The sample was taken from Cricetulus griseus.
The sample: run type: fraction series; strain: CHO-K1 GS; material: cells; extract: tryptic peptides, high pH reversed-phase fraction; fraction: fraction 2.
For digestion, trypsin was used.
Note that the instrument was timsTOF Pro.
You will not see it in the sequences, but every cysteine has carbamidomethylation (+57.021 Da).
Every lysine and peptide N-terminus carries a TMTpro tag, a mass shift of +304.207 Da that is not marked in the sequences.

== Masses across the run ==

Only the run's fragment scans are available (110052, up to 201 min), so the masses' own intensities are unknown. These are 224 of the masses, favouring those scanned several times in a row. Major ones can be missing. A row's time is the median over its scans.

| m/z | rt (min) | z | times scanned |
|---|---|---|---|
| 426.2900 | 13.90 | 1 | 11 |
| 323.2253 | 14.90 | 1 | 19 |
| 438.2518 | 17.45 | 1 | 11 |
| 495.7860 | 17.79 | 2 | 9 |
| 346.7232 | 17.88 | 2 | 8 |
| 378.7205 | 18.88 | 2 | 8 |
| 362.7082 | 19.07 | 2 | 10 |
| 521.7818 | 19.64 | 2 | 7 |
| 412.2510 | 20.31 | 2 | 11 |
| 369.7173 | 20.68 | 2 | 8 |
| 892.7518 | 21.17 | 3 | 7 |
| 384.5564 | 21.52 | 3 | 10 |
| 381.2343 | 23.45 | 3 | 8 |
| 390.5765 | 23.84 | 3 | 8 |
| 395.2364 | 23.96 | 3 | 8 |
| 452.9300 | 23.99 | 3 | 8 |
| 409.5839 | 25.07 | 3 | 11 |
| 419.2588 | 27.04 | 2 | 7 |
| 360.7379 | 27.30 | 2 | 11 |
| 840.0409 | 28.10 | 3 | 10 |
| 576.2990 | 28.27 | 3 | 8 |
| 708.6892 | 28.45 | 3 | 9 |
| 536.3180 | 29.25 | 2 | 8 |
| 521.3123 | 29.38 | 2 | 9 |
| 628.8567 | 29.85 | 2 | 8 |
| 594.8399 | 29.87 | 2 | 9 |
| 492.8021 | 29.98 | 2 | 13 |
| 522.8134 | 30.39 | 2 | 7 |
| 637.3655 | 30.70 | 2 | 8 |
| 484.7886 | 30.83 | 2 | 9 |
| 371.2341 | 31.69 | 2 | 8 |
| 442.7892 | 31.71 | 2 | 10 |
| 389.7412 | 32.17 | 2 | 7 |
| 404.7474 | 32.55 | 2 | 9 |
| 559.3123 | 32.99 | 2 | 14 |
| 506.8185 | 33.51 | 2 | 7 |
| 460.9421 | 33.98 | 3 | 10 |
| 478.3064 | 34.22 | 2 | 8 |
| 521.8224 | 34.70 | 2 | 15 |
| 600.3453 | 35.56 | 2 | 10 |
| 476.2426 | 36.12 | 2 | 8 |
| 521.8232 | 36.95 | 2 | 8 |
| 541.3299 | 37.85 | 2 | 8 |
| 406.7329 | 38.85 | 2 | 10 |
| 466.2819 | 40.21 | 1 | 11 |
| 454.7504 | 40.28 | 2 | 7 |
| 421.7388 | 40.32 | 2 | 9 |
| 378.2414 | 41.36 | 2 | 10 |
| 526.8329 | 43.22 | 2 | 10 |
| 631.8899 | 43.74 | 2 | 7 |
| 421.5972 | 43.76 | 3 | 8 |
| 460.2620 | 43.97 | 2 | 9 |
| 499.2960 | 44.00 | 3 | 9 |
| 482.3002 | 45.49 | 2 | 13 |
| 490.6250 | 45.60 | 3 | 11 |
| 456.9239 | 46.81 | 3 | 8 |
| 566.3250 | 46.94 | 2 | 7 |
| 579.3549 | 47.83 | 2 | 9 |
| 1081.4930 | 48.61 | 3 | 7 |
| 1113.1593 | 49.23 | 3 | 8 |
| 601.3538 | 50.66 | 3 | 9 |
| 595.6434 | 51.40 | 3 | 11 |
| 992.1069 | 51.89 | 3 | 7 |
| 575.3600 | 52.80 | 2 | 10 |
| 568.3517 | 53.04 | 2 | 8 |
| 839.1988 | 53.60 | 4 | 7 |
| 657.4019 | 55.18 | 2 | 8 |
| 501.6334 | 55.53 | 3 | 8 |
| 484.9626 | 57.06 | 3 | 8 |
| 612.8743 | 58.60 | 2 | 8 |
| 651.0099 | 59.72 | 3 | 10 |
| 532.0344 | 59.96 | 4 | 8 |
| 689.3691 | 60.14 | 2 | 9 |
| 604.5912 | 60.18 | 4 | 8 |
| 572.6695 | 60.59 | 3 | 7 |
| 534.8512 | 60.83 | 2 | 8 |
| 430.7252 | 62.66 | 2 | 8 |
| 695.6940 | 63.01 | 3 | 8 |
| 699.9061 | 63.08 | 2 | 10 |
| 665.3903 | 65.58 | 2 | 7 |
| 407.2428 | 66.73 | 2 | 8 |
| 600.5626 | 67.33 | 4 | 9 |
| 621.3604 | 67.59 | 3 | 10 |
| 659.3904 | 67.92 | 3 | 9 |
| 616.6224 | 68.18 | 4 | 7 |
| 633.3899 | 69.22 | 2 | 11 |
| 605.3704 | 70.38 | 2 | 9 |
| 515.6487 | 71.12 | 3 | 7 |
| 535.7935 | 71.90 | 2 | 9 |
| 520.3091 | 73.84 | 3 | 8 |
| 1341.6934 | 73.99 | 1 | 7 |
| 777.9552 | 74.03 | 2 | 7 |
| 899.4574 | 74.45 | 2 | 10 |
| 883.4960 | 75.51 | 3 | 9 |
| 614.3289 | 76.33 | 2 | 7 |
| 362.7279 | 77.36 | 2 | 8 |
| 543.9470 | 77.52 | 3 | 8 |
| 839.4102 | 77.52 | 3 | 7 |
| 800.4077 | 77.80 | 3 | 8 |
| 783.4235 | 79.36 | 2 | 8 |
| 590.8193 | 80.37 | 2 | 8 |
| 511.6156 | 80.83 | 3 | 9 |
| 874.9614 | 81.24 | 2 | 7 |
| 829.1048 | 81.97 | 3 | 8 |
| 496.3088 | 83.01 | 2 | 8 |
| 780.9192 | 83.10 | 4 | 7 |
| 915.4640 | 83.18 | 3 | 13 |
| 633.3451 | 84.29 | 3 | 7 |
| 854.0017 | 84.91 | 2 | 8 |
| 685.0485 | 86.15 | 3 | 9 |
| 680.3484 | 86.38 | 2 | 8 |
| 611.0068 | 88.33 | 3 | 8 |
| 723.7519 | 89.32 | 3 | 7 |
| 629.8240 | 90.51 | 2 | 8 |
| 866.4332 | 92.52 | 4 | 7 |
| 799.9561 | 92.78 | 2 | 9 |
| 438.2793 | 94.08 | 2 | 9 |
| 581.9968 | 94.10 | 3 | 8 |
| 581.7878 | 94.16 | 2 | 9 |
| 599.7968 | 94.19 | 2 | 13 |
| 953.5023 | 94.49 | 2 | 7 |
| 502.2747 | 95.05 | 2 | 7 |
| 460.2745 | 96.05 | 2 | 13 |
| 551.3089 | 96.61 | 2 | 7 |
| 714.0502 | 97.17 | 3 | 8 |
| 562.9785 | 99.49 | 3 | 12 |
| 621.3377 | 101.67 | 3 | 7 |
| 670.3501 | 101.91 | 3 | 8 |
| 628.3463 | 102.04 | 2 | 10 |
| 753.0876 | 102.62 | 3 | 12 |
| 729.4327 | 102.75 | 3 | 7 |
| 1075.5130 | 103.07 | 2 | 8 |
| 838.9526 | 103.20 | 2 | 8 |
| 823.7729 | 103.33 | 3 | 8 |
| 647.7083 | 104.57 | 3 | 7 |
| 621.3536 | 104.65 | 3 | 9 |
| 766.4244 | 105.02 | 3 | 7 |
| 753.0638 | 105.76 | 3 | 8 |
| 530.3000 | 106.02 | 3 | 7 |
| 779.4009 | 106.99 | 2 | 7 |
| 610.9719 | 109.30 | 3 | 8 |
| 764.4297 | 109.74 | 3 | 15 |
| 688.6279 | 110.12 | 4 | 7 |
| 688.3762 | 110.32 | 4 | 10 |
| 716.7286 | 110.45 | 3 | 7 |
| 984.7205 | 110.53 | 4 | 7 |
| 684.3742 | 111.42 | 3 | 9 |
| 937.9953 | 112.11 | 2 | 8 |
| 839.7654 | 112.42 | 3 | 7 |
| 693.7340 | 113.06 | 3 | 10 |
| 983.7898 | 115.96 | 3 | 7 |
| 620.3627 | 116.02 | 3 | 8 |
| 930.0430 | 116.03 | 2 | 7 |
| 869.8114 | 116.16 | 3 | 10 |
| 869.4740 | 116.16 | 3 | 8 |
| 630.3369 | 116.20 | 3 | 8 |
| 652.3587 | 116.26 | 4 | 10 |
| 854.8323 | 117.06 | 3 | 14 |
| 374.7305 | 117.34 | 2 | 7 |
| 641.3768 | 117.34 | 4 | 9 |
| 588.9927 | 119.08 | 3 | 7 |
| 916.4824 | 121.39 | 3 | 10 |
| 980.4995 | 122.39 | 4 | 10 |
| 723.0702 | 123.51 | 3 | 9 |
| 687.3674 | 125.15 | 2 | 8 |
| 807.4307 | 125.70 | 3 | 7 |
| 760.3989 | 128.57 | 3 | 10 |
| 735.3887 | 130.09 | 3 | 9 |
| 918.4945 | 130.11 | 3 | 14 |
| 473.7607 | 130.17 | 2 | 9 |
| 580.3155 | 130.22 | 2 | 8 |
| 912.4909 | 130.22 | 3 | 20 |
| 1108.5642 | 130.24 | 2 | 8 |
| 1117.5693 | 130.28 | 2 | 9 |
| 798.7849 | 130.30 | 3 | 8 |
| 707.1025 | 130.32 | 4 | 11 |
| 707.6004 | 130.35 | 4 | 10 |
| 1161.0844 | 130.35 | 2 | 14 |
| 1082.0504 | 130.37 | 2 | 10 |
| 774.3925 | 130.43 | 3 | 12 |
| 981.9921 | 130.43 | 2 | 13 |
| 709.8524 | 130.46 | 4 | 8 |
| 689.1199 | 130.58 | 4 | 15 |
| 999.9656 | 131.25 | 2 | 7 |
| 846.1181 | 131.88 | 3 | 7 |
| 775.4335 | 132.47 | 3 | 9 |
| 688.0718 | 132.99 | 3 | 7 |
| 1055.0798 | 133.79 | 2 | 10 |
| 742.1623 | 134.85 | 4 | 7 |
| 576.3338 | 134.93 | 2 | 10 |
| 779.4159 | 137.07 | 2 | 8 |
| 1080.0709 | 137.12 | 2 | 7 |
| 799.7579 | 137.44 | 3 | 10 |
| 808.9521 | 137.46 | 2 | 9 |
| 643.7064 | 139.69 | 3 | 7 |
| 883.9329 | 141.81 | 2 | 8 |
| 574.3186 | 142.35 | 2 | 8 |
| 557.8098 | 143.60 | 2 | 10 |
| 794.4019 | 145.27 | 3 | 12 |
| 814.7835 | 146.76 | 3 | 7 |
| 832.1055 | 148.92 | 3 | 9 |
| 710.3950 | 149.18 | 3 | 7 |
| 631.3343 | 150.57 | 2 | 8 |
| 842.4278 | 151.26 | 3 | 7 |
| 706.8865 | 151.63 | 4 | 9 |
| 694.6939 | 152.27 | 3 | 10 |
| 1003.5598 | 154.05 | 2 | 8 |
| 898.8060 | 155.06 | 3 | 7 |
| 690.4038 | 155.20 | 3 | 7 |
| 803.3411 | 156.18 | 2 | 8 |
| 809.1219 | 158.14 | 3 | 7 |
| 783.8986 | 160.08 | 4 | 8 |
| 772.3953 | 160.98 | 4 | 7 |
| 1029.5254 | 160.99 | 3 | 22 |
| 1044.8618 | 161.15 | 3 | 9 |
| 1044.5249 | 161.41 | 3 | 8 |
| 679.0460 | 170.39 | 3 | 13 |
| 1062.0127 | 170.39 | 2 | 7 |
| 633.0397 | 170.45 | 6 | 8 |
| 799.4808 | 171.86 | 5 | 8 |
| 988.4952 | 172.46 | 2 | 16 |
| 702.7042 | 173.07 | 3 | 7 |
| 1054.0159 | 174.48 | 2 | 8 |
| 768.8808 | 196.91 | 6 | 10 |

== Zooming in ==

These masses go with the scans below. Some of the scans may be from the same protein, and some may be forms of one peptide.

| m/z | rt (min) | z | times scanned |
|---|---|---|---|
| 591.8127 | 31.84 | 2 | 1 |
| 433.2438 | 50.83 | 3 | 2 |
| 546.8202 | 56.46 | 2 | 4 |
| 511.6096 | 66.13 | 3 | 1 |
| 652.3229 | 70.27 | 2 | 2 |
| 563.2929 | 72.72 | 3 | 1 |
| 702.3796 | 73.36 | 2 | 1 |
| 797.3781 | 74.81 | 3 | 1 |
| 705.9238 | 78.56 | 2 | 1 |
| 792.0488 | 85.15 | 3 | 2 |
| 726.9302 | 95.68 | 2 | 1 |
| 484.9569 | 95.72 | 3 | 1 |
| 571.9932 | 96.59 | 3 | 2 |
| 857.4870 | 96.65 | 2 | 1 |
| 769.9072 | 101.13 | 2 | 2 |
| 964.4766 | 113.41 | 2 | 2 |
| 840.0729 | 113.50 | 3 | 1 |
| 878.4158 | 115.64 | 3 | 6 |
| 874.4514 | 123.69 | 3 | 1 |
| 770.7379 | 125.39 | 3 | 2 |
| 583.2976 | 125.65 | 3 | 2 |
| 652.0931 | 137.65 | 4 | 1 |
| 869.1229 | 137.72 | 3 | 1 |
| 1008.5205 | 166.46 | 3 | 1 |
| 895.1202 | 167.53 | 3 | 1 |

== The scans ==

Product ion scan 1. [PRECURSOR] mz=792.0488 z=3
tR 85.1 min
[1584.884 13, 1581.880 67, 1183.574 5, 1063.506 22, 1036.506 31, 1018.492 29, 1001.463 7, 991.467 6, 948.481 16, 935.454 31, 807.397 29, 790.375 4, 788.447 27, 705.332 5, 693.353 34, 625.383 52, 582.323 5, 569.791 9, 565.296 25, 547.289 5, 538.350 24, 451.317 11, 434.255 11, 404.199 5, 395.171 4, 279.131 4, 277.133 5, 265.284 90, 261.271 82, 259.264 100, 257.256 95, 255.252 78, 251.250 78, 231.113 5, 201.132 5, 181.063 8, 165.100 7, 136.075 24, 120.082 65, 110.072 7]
Interpretation: EMQNQTFQDCYSSK
Confidence: 0.99
Protein: Enoyl-CoA hydratase, mitochondrial (Echs1, A0A9J7FPH4)
Assignments: 451.317 [y1] | 538.350 [y2] | 625.383 [y3] | 788.447 [y4] | 948.481 [y5] | 1063.506 [y6] | 434.255 [b1] | 565.296 [b2] | 693.353 [b3] | 807.397 [b4] | 935.454 [b5] | 1036.506 [b6] | 1183.574 [b7] | 547.289 [b2-H2O] | 790.375 [b4-NH3] | 1018.492 [b6-H2O] | 120.082 [F immonium] | 136.075 [Y immonium]

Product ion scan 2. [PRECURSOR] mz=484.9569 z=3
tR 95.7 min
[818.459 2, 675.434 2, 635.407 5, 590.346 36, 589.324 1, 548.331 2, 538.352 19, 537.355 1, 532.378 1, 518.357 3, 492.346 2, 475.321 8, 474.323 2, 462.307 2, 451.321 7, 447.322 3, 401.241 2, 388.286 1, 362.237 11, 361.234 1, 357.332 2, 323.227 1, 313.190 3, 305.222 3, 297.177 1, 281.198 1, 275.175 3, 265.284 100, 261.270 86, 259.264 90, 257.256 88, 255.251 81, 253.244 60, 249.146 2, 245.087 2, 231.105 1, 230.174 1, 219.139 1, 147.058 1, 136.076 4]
Interpretation: GLDLDPSK
Confidence: 0.90
Protein: Unconventional myosin-Vb (I79_013090, G3HQI8)
Assignments: 451.321 [y1] | 538.352 [y2] | 635.407 [y3] | 362.237 [b1] | 475.321 [b2] | 590.346 [b3] | 818.459 [b5] | 447.322 [a2]

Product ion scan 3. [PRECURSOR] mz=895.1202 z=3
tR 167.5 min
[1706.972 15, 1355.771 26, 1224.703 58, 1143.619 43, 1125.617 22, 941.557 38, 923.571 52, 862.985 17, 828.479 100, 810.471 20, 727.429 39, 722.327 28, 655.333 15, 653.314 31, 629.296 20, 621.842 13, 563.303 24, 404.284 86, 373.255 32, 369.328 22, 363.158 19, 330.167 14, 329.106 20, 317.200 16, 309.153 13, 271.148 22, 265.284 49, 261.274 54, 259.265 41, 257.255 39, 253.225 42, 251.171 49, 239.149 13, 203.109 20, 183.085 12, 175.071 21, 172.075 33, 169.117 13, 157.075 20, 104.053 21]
Interpretation: VPPETIDSVIVGNVMQSSSDAAY
Confidence: 0.90
Protein: Unconventional myosin-Vb (I79_013090, G3HQI8)
Assignments: 404.284 [b1] | 727.429 [b4] | 828.479 [b5] | 941.557 [b6] | 1143.619 [b8] | 1355.771 [b10] | 810.471 [b5-H2O] | 1125.617 [b8-H2O] | 1706.972 [b14-H2O] | 330.167 [internal TID] | 653.314 [internal PPETID] | 104.053 [M immonium]

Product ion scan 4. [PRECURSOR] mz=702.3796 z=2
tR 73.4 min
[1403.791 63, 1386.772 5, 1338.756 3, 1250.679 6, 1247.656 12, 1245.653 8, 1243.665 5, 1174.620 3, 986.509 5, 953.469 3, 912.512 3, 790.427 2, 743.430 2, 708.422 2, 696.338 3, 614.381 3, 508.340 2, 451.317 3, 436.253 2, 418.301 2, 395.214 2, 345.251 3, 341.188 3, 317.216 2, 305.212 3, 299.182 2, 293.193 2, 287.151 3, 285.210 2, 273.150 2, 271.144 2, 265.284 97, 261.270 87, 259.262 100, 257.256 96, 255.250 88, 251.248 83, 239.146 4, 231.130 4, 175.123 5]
Interpretation: MMEAEGK
Confidence: 0.90
Protein: Gem-associated protein 5 (Gemin5, A0A9J7GHQ5)
Assignments: 451.317 [y1] | 508.340 [y2] | 708.422 [y4] | 436.253 [b1] | 696.338 [b3] | 305.212 [tag ion]

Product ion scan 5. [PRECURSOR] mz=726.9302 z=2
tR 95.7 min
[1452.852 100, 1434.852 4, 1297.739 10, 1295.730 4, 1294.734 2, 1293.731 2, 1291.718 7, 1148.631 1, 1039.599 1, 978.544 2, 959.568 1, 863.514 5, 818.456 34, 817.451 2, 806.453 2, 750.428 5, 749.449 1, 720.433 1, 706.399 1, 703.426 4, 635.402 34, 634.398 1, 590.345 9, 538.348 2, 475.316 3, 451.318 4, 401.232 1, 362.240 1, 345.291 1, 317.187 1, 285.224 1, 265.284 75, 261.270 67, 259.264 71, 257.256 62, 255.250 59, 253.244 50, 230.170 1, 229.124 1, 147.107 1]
The same neutral mass as scan 2, in a different charge state and at about the same time. The peaks in common include that scan's b1, b2, b3, b5, y1, y2 and y3.
Interpretation: GLDLDPSK
Confidence: 0.99
Protein: Unconventional myosin-Vb (I79_013090, G3HQI8)
Assignments: 451.318 [y1] | 538.348 [y2] | 635.402 [y3] | 750.428 [y4] | 863.514 [y5] | 978.544 [y6] | 362.240 [b1] | 475.316 [b2] | 590.345 [b3] | 703.426 [b4] | 818.456 [b5] | 1452.852 [prec]

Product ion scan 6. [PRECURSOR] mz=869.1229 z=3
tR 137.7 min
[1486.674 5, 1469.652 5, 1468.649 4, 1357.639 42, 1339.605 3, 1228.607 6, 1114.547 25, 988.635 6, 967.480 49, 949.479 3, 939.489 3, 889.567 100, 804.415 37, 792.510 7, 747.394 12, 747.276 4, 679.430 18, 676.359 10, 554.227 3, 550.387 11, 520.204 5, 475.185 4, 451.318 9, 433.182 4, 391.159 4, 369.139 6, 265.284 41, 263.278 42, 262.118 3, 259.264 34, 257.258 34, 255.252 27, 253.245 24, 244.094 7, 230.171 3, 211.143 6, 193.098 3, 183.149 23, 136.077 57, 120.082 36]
Interpretation: AANDAGYFNEEMVPIEVK
Confidence: 0.99
Protein: Unconventional myosin-Vb (I79_013090, G3HQI8)
Assignments: 451.318 [y1] | 550.387 [y2] | 679.430 [y3] | 792.510 [y4] | 889.567 [y5] | 988.635 [y6] | 676.359 [b4] | 747.394 [b5] | 804.415 [b6] | 967.480 [b7] | 1114.547 [b8] | 1357.639 [b10] | 1486.674 [b11] | 1469.652 [b11-NH3] | 939.489 [a7] | 183.149 [internal PI-CO] | 211.143 [internal PI] | 244.094 [internal NE] | 262.118 [internal FN] | 391.159 [internal FNE] | 520.204 [internal FNEE] | 554.227 [internal YFNE] | 120.082 [F immonium] | 136.077 [Y immonium]

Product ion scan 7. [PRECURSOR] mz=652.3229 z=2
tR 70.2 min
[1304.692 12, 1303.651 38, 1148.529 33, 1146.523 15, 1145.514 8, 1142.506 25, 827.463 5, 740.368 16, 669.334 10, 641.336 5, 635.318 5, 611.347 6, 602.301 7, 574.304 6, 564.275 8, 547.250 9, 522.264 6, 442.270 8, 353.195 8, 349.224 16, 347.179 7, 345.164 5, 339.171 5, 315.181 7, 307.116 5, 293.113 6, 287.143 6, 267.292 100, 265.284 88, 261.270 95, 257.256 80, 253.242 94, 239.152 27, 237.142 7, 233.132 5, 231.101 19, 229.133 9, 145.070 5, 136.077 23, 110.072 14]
Interpretation: CGFAPYER
Confidence: 0.55
Protein: 60S ribosomal protein L36 (LOC103160498, A0A3L7HL02), if the peptide is right
Assignments: 564.275 [y4] | 635.318 [y5] | 522.264 [b2] | 669.334 [b3] | 740.368 [b4] | 547.250 [y4-NH3] | 641.336 [a3] | 136.077 [Y immonium]

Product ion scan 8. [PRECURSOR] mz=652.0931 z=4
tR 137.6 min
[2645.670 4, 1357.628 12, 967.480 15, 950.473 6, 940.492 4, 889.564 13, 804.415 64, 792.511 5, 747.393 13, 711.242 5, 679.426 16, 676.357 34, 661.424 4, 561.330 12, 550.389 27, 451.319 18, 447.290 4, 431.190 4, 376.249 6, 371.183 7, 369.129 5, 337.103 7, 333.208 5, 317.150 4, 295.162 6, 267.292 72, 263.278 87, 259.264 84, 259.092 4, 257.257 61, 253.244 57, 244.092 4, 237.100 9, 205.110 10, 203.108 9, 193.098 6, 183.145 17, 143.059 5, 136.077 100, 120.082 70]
The same neutral mass as scan 6, at another charge and at about the same time. Recurring here: that scan's b6, b7, b10, y1, y2, y3, y4 and y5.
Interpretation: AANDAGYFNEEMVPIEVK
Confidence: 0.99
Protein: Unconventional myosin-Vb (I79_013090, G3HQI8)
Assignments: 451.319 [y1] | 550.389 [y2] | 679.426 [y3] | 792.511 [y4] | 889.564 [y5] | 376.249 [b1] | 447.290 [b2] | 561.330 [b3] | 676.357 [b4] | 747.393 [b5] | 804.415 [b6] | 967.480 [b7] | 1357.628 [b10] | 661.424 [y3-H2O] | 244.092 [internal NE] | 259.092 [internal EE] | 120.082 [F immonium] | 136.077 [Y immonium]

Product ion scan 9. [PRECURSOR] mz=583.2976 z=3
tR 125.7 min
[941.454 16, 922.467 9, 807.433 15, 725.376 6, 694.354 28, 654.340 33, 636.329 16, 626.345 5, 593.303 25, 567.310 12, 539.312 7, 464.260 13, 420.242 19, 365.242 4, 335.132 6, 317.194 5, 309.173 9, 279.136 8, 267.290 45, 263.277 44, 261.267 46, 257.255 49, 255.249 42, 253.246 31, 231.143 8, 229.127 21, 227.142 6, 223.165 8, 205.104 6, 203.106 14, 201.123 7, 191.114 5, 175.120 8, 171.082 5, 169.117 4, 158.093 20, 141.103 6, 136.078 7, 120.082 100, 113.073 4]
Interpretation: DFSATDLTEFAAR
Confidence: 0.99
Protein: Unconventional myosin-Vb (I79_013090, G3HQI8)
Assignments: 175.120 [y1] | 317.194 [y3] | 464.260 [y4] | 593.303 [y5] | 694.354 [y6] | 807.433 [y7] | 922.467 [y8] | 420.242 [b1] | 567.310 [b2] | 654.340 [b3] | 725.376 [b4] | 941.454 [b6] | 158.093 [y1-NH3] | 229.127 [y2-NH3] | 636.329 [b3-H2O] | 539.312 [a2] | 626.345 [a3] | 120.082 [F immonium]

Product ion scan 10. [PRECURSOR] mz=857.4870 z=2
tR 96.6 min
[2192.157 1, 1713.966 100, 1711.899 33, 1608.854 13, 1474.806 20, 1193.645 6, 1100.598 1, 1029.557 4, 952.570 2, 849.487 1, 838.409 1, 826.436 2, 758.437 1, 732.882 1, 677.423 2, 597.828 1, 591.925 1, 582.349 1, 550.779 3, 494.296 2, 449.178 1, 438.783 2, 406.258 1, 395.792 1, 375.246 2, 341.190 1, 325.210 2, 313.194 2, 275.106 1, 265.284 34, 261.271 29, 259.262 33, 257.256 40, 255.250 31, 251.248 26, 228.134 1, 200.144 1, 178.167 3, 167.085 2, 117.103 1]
Interpretation: ETDNAAIIMK
Confidence: 0.60
Protein: Leucine-rich repeat and fibronectin type III domain-containing protein 1 (I79_010772, G3HJC9), if the peptide is right
Assignments: 582.349 [y2] | 406.258 [a1] | 1713.966 [prec]

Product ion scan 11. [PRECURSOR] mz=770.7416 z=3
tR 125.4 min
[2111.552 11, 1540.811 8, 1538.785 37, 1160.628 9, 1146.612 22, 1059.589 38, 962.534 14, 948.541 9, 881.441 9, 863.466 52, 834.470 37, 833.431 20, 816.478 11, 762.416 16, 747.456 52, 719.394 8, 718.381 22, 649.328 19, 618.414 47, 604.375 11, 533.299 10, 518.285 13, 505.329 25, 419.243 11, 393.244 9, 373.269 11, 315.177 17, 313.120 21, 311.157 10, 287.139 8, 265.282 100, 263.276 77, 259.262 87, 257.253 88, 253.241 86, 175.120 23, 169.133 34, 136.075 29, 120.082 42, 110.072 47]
Interpretation: TVLESNSESPVTITEPFR
Confidence: 0.99
Protein: Gem-associated protein 5 (Gemin5, A0A9J7GHQ5)
Assignments: 175.120 [y1] | 419.243 [y3] | 649.328 [y5] | 762.416 [y6] | 863.466 [y7] | 962.534 [y8] | 1059.589 [y9] | 1146.612 [y10] | 505.329 [b2] | 618.414 [b3] | 747.456 [b4] | 948.541 [b6] | 816.478 [b5-H2O] | 120.082 [F immonium]

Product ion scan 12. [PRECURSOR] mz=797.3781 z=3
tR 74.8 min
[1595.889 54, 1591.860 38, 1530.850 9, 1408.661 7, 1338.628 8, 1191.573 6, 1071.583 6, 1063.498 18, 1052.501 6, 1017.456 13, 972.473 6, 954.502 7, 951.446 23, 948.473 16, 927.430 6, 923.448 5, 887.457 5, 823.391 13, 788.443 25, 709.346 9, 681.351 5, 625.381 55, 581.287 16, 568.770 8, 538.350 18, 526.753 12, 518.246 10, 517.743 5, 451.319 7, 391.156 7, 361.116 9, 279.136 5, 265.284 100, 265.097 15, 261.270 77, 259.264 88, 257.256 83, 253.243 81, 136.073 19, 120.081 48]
Relative to scan 1, this peptide measures about 15.99 Da heavier. Shared peaks include scan 1's y1, y2, y3, y4, y5 and y6. Moved by the same mass: scan 1's b2 to 581.287, b3 to 709.346, b4 to 823.391, b5 to 951.446, b6 to 1052.501.
Interpretation: EM[+15.9949]QNQTFQDCYSSK
Confidence: 0.99
Protein: Enoyl-CoA hydratase, mitochondrial (Echs1, A0A9J7FPH4)
Assignments: 451.319 [y1] | 538.350 [y2] | 625.381 [y3] | 788.443 [y4] | 948.473 [y5] | 1063.498 [y6] | 1191.573 [y7] | 1338.628 [y8] | 581.287 [b2] | 709.346 [b3] | 823.391 [b4] | 951.446 [b5] | 1052.501 [b6] | 681.351 [a3] | 923.448 [a5] | 391.156 [internal FQD] | 120.081 [F immonium] | 136.073 [Y immonium]

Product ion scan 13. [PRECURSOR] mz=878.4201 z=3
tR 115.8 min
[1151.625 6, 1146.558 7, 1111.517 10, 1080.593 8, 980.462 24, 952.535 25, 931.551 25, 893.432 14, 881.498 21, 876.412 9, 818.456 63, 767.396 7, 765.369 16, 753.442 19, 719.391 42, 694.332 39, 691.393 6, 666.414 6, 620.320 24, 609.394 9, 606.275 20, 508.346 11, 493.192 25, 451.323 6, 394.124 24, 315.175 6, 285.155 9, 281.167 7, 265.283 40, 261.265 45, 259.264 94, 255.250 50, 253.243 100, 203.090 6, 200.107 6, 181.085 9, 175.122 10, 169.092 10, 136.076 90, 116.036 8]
Interpretation: DAEVVLCGGTESMSQAPYCVR
Confidence: 0.99
Protein: Unconventional myosin-Vb (I79_013090, G3HQI8)
Assignments: 175.122 [y1] | 694.332 [y5] | 765.369 [y6] | 893.432 [y7] | 980.462 [y8] | 1111.517 [y9] | 620.320 [b3] | 719.391 [b4] | 818.456 [b5] | 931.551 [b6] | 876.412 [y7-NH3] | 691.393 [a4] | 136.076 [Y immonium]

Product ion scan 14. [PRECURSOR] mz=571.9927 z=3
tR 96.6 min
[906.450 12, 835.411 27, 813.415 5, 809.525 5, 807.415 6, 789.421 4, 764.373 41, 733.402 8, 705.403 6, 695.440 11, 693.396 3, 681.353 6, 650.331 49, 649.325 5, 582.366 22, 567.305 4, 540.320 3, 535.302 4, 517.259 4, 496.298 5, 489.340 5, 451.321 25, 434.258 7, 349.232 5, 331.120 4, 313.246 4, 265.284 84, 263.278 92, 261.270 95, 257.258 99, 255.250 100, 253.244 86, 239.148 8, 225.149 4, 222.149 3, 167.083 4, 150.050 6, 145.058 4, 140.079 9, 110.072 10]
Interpretation: ETDNAAIIMK
Confidence: 0.99
Protein: Leucine-rich repeat and fibronectin type III domain-containing protein 1 (I79_010772, G3HJC9)
Assignments: 451.321 [y1] | 582.366 [y2] | 695.440 [y3] | 434.258 [b1] | 535.302 [b2] | 650.331 [b3] | 764.373 [b4] | 835.411 [b5] | 906.450 [b6] | 807.415 [a5]

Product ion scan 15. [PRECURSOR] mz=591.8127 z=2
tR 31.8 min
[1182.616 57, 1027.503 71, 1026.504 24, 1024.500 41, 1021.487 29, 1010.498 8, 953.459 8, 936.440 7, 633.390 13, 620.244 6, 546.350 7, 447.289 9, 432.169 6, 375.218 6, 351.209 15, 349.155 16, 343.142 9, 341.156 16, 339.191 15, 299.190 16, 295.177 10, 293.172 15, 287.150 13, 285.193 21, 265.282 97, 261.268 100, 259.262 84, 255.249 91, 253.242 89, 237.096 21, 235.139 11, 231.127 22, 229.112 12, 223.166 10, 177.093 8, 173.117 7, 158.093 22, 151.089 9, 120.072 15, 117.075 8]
Interpretation: AAVSTNCR
Confidence: 0.90
Protein: Ribonuclease P protein subunit p30 (H671_3g9144, A0A061IDF5)
Assignments: 447.289 [b2] | 546.350 [b3] | 633.390 [b4] | 158.093 [y1-NH3] | 432.169 [y3-NH3] | 620.244 [y5-NH3] | 1182.616 [prec]

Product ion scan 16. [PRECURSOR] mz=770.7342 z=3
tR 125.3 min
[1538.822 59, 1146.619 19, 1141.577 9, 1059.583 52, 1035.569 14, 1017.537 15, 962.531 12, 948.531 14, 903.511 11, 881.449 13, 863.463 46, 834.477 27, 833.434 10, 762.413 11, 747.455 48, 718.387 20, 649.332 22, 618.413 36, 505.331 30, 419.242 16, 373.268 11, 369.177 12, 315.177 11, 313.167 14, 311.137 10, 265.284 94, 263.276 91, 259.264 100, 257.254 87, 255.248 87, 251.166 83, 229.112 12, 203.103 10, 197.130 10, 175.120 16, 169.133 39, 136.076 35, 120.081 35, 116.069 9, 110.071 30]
The same precursor as scan 11 and at about the same time. Shared peaks include scan 11's y1, y3, y5, y6, y7, y8, y9 and y10.
Interpretation: TVLESNSESPVTITEPFR
Confidence: 0.90
Protein: Gem-associated protein 5 (Gemin5, A0A9J7GHQ5)
Assignments: 175.120 [y1] | 419.242 [y3] | 649.332 [y5] | 762.413 [y6] | 863.463 [y7] | 962.531 [y8] | 1059.583 [y9] | 1146.619 [y10] | 505.331 [b2] | 618.413 [b3] | 747.455 [b4] | 834.477 [b5] | 948.531 [b6] | 1035.569 [b7] | 120.081 [F immonium]

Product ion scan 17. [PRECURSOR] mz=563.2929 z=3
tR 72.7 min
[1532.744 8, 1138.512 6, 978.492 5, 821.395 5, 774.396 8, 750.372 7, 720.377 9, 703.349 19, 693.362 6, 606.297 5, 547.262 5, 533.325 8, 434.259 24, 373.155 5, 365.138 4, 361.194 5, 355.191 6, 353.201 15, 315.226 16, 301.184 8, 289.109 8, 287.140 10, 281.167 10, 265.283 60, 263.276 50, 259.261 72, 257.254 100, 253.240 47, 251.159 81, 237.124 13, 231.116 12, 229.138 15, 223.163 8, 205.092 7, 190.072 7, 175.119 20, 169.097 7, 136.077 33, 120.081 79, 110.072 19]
Interpretation: EVCGFAPYERR
Confidence: 0.99
Protein: 60S ribosomal protein L36 (LOC103160498, A0A3L7HL02)
Assignments: 175.119 [y1] | 720.377 [y5] | 434.259 [b1] | 533.325 [b2] | 693.362 [b3] | 750.372 [b4] | 606.297 [y4-NH3] | 703.349 [y5-NH3] | 774.396 [y6-NH3] | 978.492 [y8-NH3] | 1138.512 [y9-NH3] | 120.081 [F immonium] | 136.077 [Y immonium]

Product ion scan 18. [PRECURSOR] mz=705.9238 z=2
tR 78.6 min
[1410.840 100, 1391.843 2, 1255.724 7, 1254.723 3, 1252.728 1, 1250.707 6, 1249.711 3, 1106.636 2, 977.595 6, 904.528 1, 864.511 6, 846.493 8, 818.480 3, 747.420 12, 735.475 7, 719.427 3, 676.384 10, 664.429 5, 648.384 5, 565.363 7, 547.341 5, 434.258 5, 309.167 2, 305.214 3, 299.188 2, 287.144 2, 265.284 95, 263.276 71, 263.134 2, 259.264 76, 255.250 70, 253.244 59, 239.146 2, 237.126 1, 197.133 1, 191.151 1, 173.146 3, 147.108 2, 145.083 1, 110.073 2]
Interpretation: EIAEVNK
Confidence: 0.30
Other possibilities: EIEAVNK (confidence 0.15)
Protein: Mediator of RNA polymerase II transcription subunit 30 (Med30, A0A3L7ISA2), if the peptide is right
Assignments (best match): 565.363 [y2] | 664.429 [y3] | 864.511 [y5] | 977.595 [y6] | 434.258 [b1] | 547.341 [b2] | 747.420 [b4] | 846.493 [b5] | 719.427 [a4] | 1410.840 [prec] | 305.214 [tag ion]

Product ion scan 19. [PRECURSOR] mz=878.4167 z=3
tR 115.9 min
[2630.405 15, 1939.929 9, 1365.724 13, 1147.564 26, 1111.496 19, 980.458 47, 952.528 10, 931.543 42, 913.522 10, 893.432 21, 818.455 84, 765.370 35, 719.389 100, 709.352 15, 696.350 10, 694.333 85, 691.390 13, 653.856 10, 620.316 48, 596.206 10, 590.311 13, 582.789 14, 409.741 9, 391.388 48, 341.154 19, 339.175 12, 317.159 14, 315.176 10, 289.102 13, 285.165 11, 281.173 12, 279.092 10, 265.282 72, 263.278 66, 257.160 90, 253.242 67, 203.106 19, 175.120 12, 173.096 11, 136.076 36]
The same precursor as scan 13 and at about the same time. Shared peaks include scan 13's b5, b6, y1, y5, y6, y7, y8 and y9.
Interpretation: DAEVVLCGGTESMSQAPYCVR
Confidence: 0.99
Protein: Unconventional myosin-Vb (I79_013090, G3HQI8)
Assignments: 175.120 [y1] | 694.333 [y5] | 765.370 [y6] | 893.432 [y7] | 980.458 [y8] | 1111.496 [y9] | 620.316 [b3] | 719.389 [b4] | 818.455 [b5] | 931.543 [b6] | 1939.929 [b16] | 257.160 [y2-NH3] | 913.522 [b6-H2O] | 691.390 [a4] | 136.076 [Y immonium]

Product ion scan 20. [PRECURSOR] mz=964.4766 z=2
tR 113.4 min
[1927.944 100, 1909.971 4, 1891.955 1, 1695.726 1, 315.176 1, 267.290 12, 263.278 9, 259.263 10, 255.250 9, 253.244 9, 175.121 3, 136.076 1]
Interpretation: ALWDDSGIQNAYDR
Confidence: 0.60
Protein: G protein subunit alpha 13 (GNA13, Q3HR08), if the peptide is right
Assignments: 175.121 [y1] | 1927.944 [prec] | 136.076 [Y immonium]

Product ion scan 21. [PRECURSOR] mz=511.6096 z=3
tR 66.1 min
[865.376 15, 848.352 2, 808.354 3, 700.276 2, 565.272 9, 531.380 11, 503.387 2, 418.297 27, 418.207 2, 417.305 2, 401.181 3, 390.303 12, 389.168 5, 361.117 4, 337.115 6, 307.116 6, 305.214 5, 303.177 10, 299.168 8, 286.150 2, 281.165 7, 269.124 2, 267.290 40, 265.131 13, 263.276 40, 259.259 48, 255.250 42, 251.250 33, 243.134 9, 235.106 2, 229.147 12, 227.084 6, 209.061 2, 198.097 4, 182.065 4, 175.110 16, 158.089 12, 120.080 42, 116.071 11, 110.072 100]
Interpretation: IIHGQDFDQR
Confidence: 0.99
Protein: G protein subunit alpha 13 (GNA13, Q3HR08)
Assignments: 303.177 [y2] | 418.207 [y3] | 565.272 [y4] | 808.354 [y6] | 865.376 [y7] | 418.297 [b1] | 531.380 [b2] | 286.150 [y2-NH3] | 401.181 [y3-NH3] | 848.352 [y7-NH3] | 390.303 [a1] | 503.387 [a2] | 110.072 [H immonium] | 120.080 [F immonium] | 305.214 [tag ion]

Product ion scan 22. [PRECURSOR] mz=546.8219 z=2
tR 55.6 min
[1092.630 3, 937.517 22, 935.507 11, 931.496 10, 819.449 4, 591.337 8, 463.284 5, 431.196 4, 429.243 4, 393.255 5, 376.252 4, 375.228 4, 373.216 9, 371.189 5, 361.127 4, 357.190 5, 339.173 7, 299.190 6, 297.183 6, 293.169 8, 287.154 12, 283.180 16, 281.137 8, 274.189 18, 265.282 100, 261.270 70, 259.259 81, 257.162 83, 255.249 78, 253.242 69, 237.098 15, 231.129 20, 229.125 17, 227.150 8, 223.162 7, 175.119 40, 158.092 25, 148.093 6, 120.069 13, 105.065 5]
Interpretation: ASQLDVR
Confidence: 0.75
Protein: Inositol 1,4,5-trisphosphate receptor-interacting protein (Itprip, A0A061I7P0), if the peptide is right
Assignments: 175.119 [y1] | 274.189 [y2] | 376.252 [b1] | 463.284 [b2] | 591.337 [b3] | 819.449 [b5] | 158.092 [y1-NH3] | 257.162 [y2-NH3] | 1092.630 [prec]

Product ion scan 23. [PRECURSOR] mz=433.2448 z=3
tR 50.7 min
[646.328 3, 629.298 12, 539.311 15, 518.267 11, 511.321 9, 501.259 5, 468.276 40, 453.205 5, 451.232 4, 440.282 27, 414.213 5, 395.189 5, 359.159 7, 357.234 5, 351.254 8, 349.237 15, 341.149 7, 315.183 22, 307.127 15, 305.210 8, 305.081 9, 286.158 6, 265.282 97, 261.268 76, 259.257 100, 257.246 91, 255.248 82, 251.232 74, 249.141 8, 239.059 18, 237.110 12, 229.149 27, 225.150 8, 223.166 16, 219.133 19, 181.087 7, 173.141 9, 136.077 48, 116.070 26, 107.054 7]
Interpretation: YALQSQQR
Confidence: 0.98
Protein: Unconventional myosin-Vb (I79_013090, G3HQI8)
Assignments: 518.267 [y4] | 646.328 [y5] | 468.276 [b1] | 539.311 [b2] | 414.213 [y3-NH3] | 629.298 [y5-NH3] | 440.282 [a1] | 511.321 [a2] | 136.077 [Y immonium]

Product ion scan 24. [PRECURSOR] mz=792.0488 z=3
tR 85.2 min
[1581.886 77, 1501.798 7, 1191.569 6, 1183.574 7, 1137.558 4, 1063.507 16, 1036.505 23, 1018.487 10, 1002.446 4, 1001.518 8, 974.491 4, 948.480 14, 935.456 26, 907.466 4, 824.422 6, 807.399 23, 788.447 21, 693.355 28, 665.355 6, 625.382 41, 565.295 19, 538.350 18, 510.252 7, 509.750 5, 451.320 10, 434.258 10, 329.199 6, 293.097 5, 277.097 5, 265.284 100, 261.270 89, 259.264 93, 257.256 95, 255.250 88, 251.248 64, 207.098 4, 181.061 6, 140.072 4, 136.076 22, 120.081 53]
Same precursor as scan 1 and at about the same time. Recurring here: scan 1's b6, b7, y1, y2, y3, y4, y5 and y6.
Interpretation: EMQNQTFQDCYSSK
Confidence: 0.99
Protein: Enoyl-CoA hydratase, mitochondrial (Echs1, A0A9J7FPH4)
Assignments: 451.320 [y1] | 538.350 [y2] | 625.382 [y3] | 788.447 [y4] | 948.480 [y5] | 1063.507 [y6] | 1191.569 [y7] | 434.258 [b1] | 565.295 [b2] | 693.355 [b3] | 807.399 [b4] | 935.456 [b5] | 1036.505 [b6] | 1183.574 [b7] | 1018.487 [b6-H2O] | 665.355 [a3] | 907.466 [a5] | 120.081 [F immonium] | 136.076 [Y immonium]

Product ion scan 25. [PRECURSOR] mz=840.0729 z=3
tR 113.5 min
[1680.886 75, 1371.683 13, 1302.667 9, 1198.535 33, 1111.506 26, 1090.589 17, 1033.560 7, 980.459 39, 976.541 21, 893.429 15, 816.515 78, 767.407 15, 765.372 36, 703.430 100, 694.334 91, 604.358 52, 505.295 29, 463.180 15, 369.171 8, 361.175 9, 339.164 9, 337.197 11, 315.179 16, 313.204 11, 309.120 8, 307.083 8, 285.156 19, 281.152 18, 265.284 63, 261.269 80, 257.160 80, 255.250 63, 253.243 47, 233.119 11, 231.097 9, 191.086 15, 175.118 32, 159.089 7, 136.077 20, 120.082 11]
Compared with scan 19, the neutral mass is about 115.03 Da lighter. Shared peaks include that scan's y1, y5, y6, y7, y8 and y9. Shifted by that mass: that scan's b3 to 505.295 (b2 here), b4 to 604.358 (b3 here), b5 to 703.430 (b4 here), b6 to 816.515 (b5 here).
Interpretation: AEVVLCGGTESMSQAPYCVR
Confidence: 0.99
Protein: Unconventional myosin-Vb (I79_013090, G3HQI8)
Assignments: 175.118 [y1] | 694.334 [y5] | 765.372 [y6] | 893.429 [y7] | 980.459 [y8] | 1111.506 [y9] | 1198.535 [y10] | 505.295 [b2] | 604.358 [b3] | 703.430 [b4] | 816.515 [b5] | 976.541 [b6] | 1033.560 [b7] | 1090.589 [b8] | 257.160 [y2-NH3] | 1302.667 [b10-H2O] | 231.097 [internal TE] | 136.077 [Y immonium]

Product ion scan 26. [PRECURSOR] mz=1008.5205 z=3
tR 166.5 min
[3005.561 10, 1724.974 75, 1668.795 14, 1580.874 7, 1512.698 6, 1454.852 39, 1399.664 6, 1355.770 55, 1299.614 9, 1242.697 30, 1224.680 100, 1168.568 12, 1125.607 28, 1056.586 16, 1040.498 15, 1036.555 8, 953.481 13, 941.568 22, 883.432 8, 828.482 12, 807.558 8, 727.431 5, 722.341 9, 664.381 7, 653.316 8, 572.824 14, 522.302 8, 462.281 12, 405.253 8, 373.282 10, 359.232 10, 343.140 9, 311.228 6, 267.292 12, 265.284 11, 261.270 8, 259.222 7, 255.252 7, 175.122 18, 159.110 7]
Against scan 3, the neutral mass is about 340.20 Da heavier. Recurring here: that scan's b4, b5, b6 and b10.
Interpretation: VPPETIDSVIVGNVMQSSSDAAYLAR
Confidence: 0.99
Protein: Unconventional myosin-Vb (I79_013090, G3HQI8)
Assignments: 175.122 [y1] | 522.302 [y4] | 664.381 [y6] | 953.481 [y9] | 1040.498 [y10] | 1168.568 [y11] | 1299.614 [y12] | 1512.698 [y14] | 1668.795 [y16] | 727.431 [b4] | 828.482 [b5] | 941.568 [b6] | 1056.586 [b7] | 1242.697 [b9] | 1355.770 [b10] | 1454.852 [b11] | 1724.974 [b14] | 1125.607 [b8-H2O] | 1224.680 [b9-H2O] | 653.316 [internal PPETID]

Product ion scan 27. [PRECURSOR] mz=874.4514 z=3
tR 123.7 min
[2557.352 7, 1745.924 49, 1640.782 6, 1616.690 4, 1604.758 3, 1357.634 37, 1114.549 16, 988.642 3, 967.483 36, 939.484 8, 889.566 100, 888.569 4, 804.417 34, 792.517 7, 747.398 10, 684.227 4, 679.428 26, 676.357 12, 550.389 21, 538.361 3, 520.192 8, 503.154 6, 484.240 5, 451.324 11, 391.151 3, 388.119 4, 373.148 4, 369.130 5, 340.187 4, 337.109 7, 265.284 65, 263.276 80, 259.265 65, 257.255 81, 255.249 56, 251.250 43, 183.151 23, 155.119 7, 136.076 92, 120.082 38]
Relative to scan 6, this peptide measures about 15.99 Da heavier. Shared peaks include scan 6's b8, b10, y1, y2, y3, y4, y5 and y6.
Interpretation: AANDAGYFNEEM[+15.9949]VPIEVK
Confidence: 0.99
Protein: Unconventional myosin-Vb (I79_013090, G3HQI8)
Assignments: 451.324 [y1] | 550.389 [y2] | 679.428 [y3] | 792.517 [y4] | 889.566 [y5] | 988.642 [y6] | 676.357 [b4] | 747.398 [b5] | 804.417 [b6] | 967.483 [b7] | 1114.549 [b8] | 1357.634 [b10] | 1616.690 [b12-NH3] | 939.484 [a7] | 340.187 [internal PIE] | 120.082 [F immonium] | 136.076 [Y immonium]

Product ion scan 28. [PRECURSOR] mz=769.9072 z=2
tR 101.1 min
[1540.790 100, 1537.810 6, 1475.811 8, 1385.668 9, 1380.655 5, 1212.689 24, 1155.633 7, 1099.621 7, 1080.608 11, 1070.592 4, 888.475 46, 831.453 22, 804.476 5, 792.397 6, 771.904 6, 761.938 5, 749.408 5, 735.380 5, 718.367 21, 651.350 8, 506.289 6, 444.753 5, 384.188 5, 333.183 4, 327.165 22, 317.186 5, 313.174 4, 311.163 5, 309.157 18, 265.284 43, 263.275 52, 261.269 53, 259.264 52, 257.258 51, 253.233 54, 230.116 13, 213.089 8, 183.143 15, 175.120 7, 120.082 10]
Interpretation: NSPDLGPIGGPPN
Confidence: 0.99
Protein: Pumilio RNA-binding family member 2 (Pum2, G3HDJ2)
Assignments: 230.116 [y2] | 327.165 [y3] | 384.188 [y4] | 651.350 [y7] | 506.289 [b2] | 718.367 [b4] | 831.453 [b5] | 888.475 [b6] | 1155.633 [b9] | 213.089 [y2-NH3] | 309.157 [y3-H2O] | 1080.608 [b8-H2O]

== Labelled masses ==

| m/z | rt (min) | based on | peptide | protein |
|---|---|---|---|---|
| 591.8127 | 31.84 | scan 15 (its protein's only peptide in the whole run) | AAVSTNCR | Ribonuclease P protein subunit p30 (A0A061IDF5) (rests on one peptide) |
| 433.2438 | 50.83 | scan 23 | YALQSQQR | Unconventional myosin-Vb (G3HQI8) |
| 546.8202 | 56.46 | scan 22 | ASQLDVR (uncertain) | Itprip, if the peptide is right |
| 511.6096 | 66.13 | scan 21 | IIHGQDFDQR | GNA13 |
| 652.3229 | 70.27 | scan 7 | CGFAPYER (uncertain) | 60S ribosomal protein L36 (A0A3L7HL02), if the peptide is right |
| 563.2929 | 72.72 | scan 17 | EVCGFAPYERR | 60S ribosomal protein L36 (A0A3L7HL02) |
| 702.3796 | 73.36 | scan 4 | MMEAEGK | Gemin5 |
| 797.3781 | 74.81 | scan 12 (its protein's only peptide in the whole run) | EM[+15.9949]QNQTFQDCYSSK | Echs1 (rests on one peptide) |
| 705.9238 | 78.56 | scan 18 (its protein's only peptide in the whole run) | EIAEVNK (only a guess) | Med30, if the peptide is right (rests on one peptide) |
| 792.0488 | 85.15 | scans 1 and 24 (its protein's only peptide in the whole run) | EMQNQTFQDCYSSK | Echs1 (rests on one peptide) |
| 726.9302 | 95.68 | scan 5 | GLDLDPSK | Unconventional myosin-Vb (G3HQI8) |
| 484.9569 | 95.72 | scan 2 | GLDLDPSK | Unconventional myosin-Vb (G3HQI8) |
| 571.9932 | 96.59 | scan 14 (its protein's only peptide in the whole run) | ETDNAAIIMK | Leucine-rich repeat and fibronectin type III domain-containing protein 1 (G3HJC9) (rests on one peptide) |
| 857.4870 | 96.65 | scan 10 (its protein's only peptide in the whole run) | ETDNAAIIMK (uncertain) | Leucine-rich repeat and fibronectin type III domain-containing protein 1 (G3HJC9), if the peptide is right (rests on one peptide) |
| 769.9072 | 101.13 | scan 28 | NSPDLGPIGGPPN | Pum2 |
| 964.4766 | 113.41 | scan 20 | ALWDDSGIQNAYDR (uncertain) | GNA13, if the peptide is right |
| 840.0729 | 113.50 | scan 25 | AEVVLCGGTESMSQAPYCVR | Unconventional myosin-Vb (G3HQI8) |
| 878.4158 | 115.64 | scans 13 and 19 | DAEVVLCGGTESMSQAPYCVR | Unconventional myosin-Vb (G3HQI8) |
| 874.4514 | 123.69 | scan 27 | AANDAGYFNEEM[+15.9949]VPIEVK | Unconventional myosin-Vb (G3HQI8) |
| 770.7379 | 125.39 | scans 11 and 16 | TVLESNSESPVTITEPFR | Gemin5 |
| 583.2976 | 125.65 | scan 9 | DFSATDLTEFAAR | Unconventional myosin-Vb (G3HQI8) |
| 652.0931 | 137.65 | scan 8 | AANDAGYFNEEMVPIEVK | Unconventional myosin-Vb (G3HQI8) |
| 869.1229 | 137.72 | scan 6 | AANDAGYFNEEMVPIEVK | Unconventional myosin-Vb (G3HQI8) |
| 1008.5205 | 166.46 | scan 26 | VPPETIDSVIVGNVMQSSSDAAYLAR | Unconventional myosin-Vb (G3HQI8) |
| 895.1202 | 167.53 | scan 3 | VPPETIDSVIVGNVMQSSSDAAY | Unconventional myosin-Vb (G3HQI8) |

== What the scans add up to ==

- Scans 2, 3, 5, 6, 8, 9, 13, 19, 23, 25, 26 and 27: 8 peptides of Unconventional myosin-Vb (I79_013090, G3HQI8). These scans cover residues 1638-1650, 1658-1683, 1722-1742, 1794-1801, 1804-1821 and 1945-1952 of its 2009 residues.
- Scans 4, 11 and 16: 2 peptides of Gem-associated protein 5 (Gemin5, A0A9J7GHQ5). These scans cover residues 616-633 and 904-910 of its 1505 residues.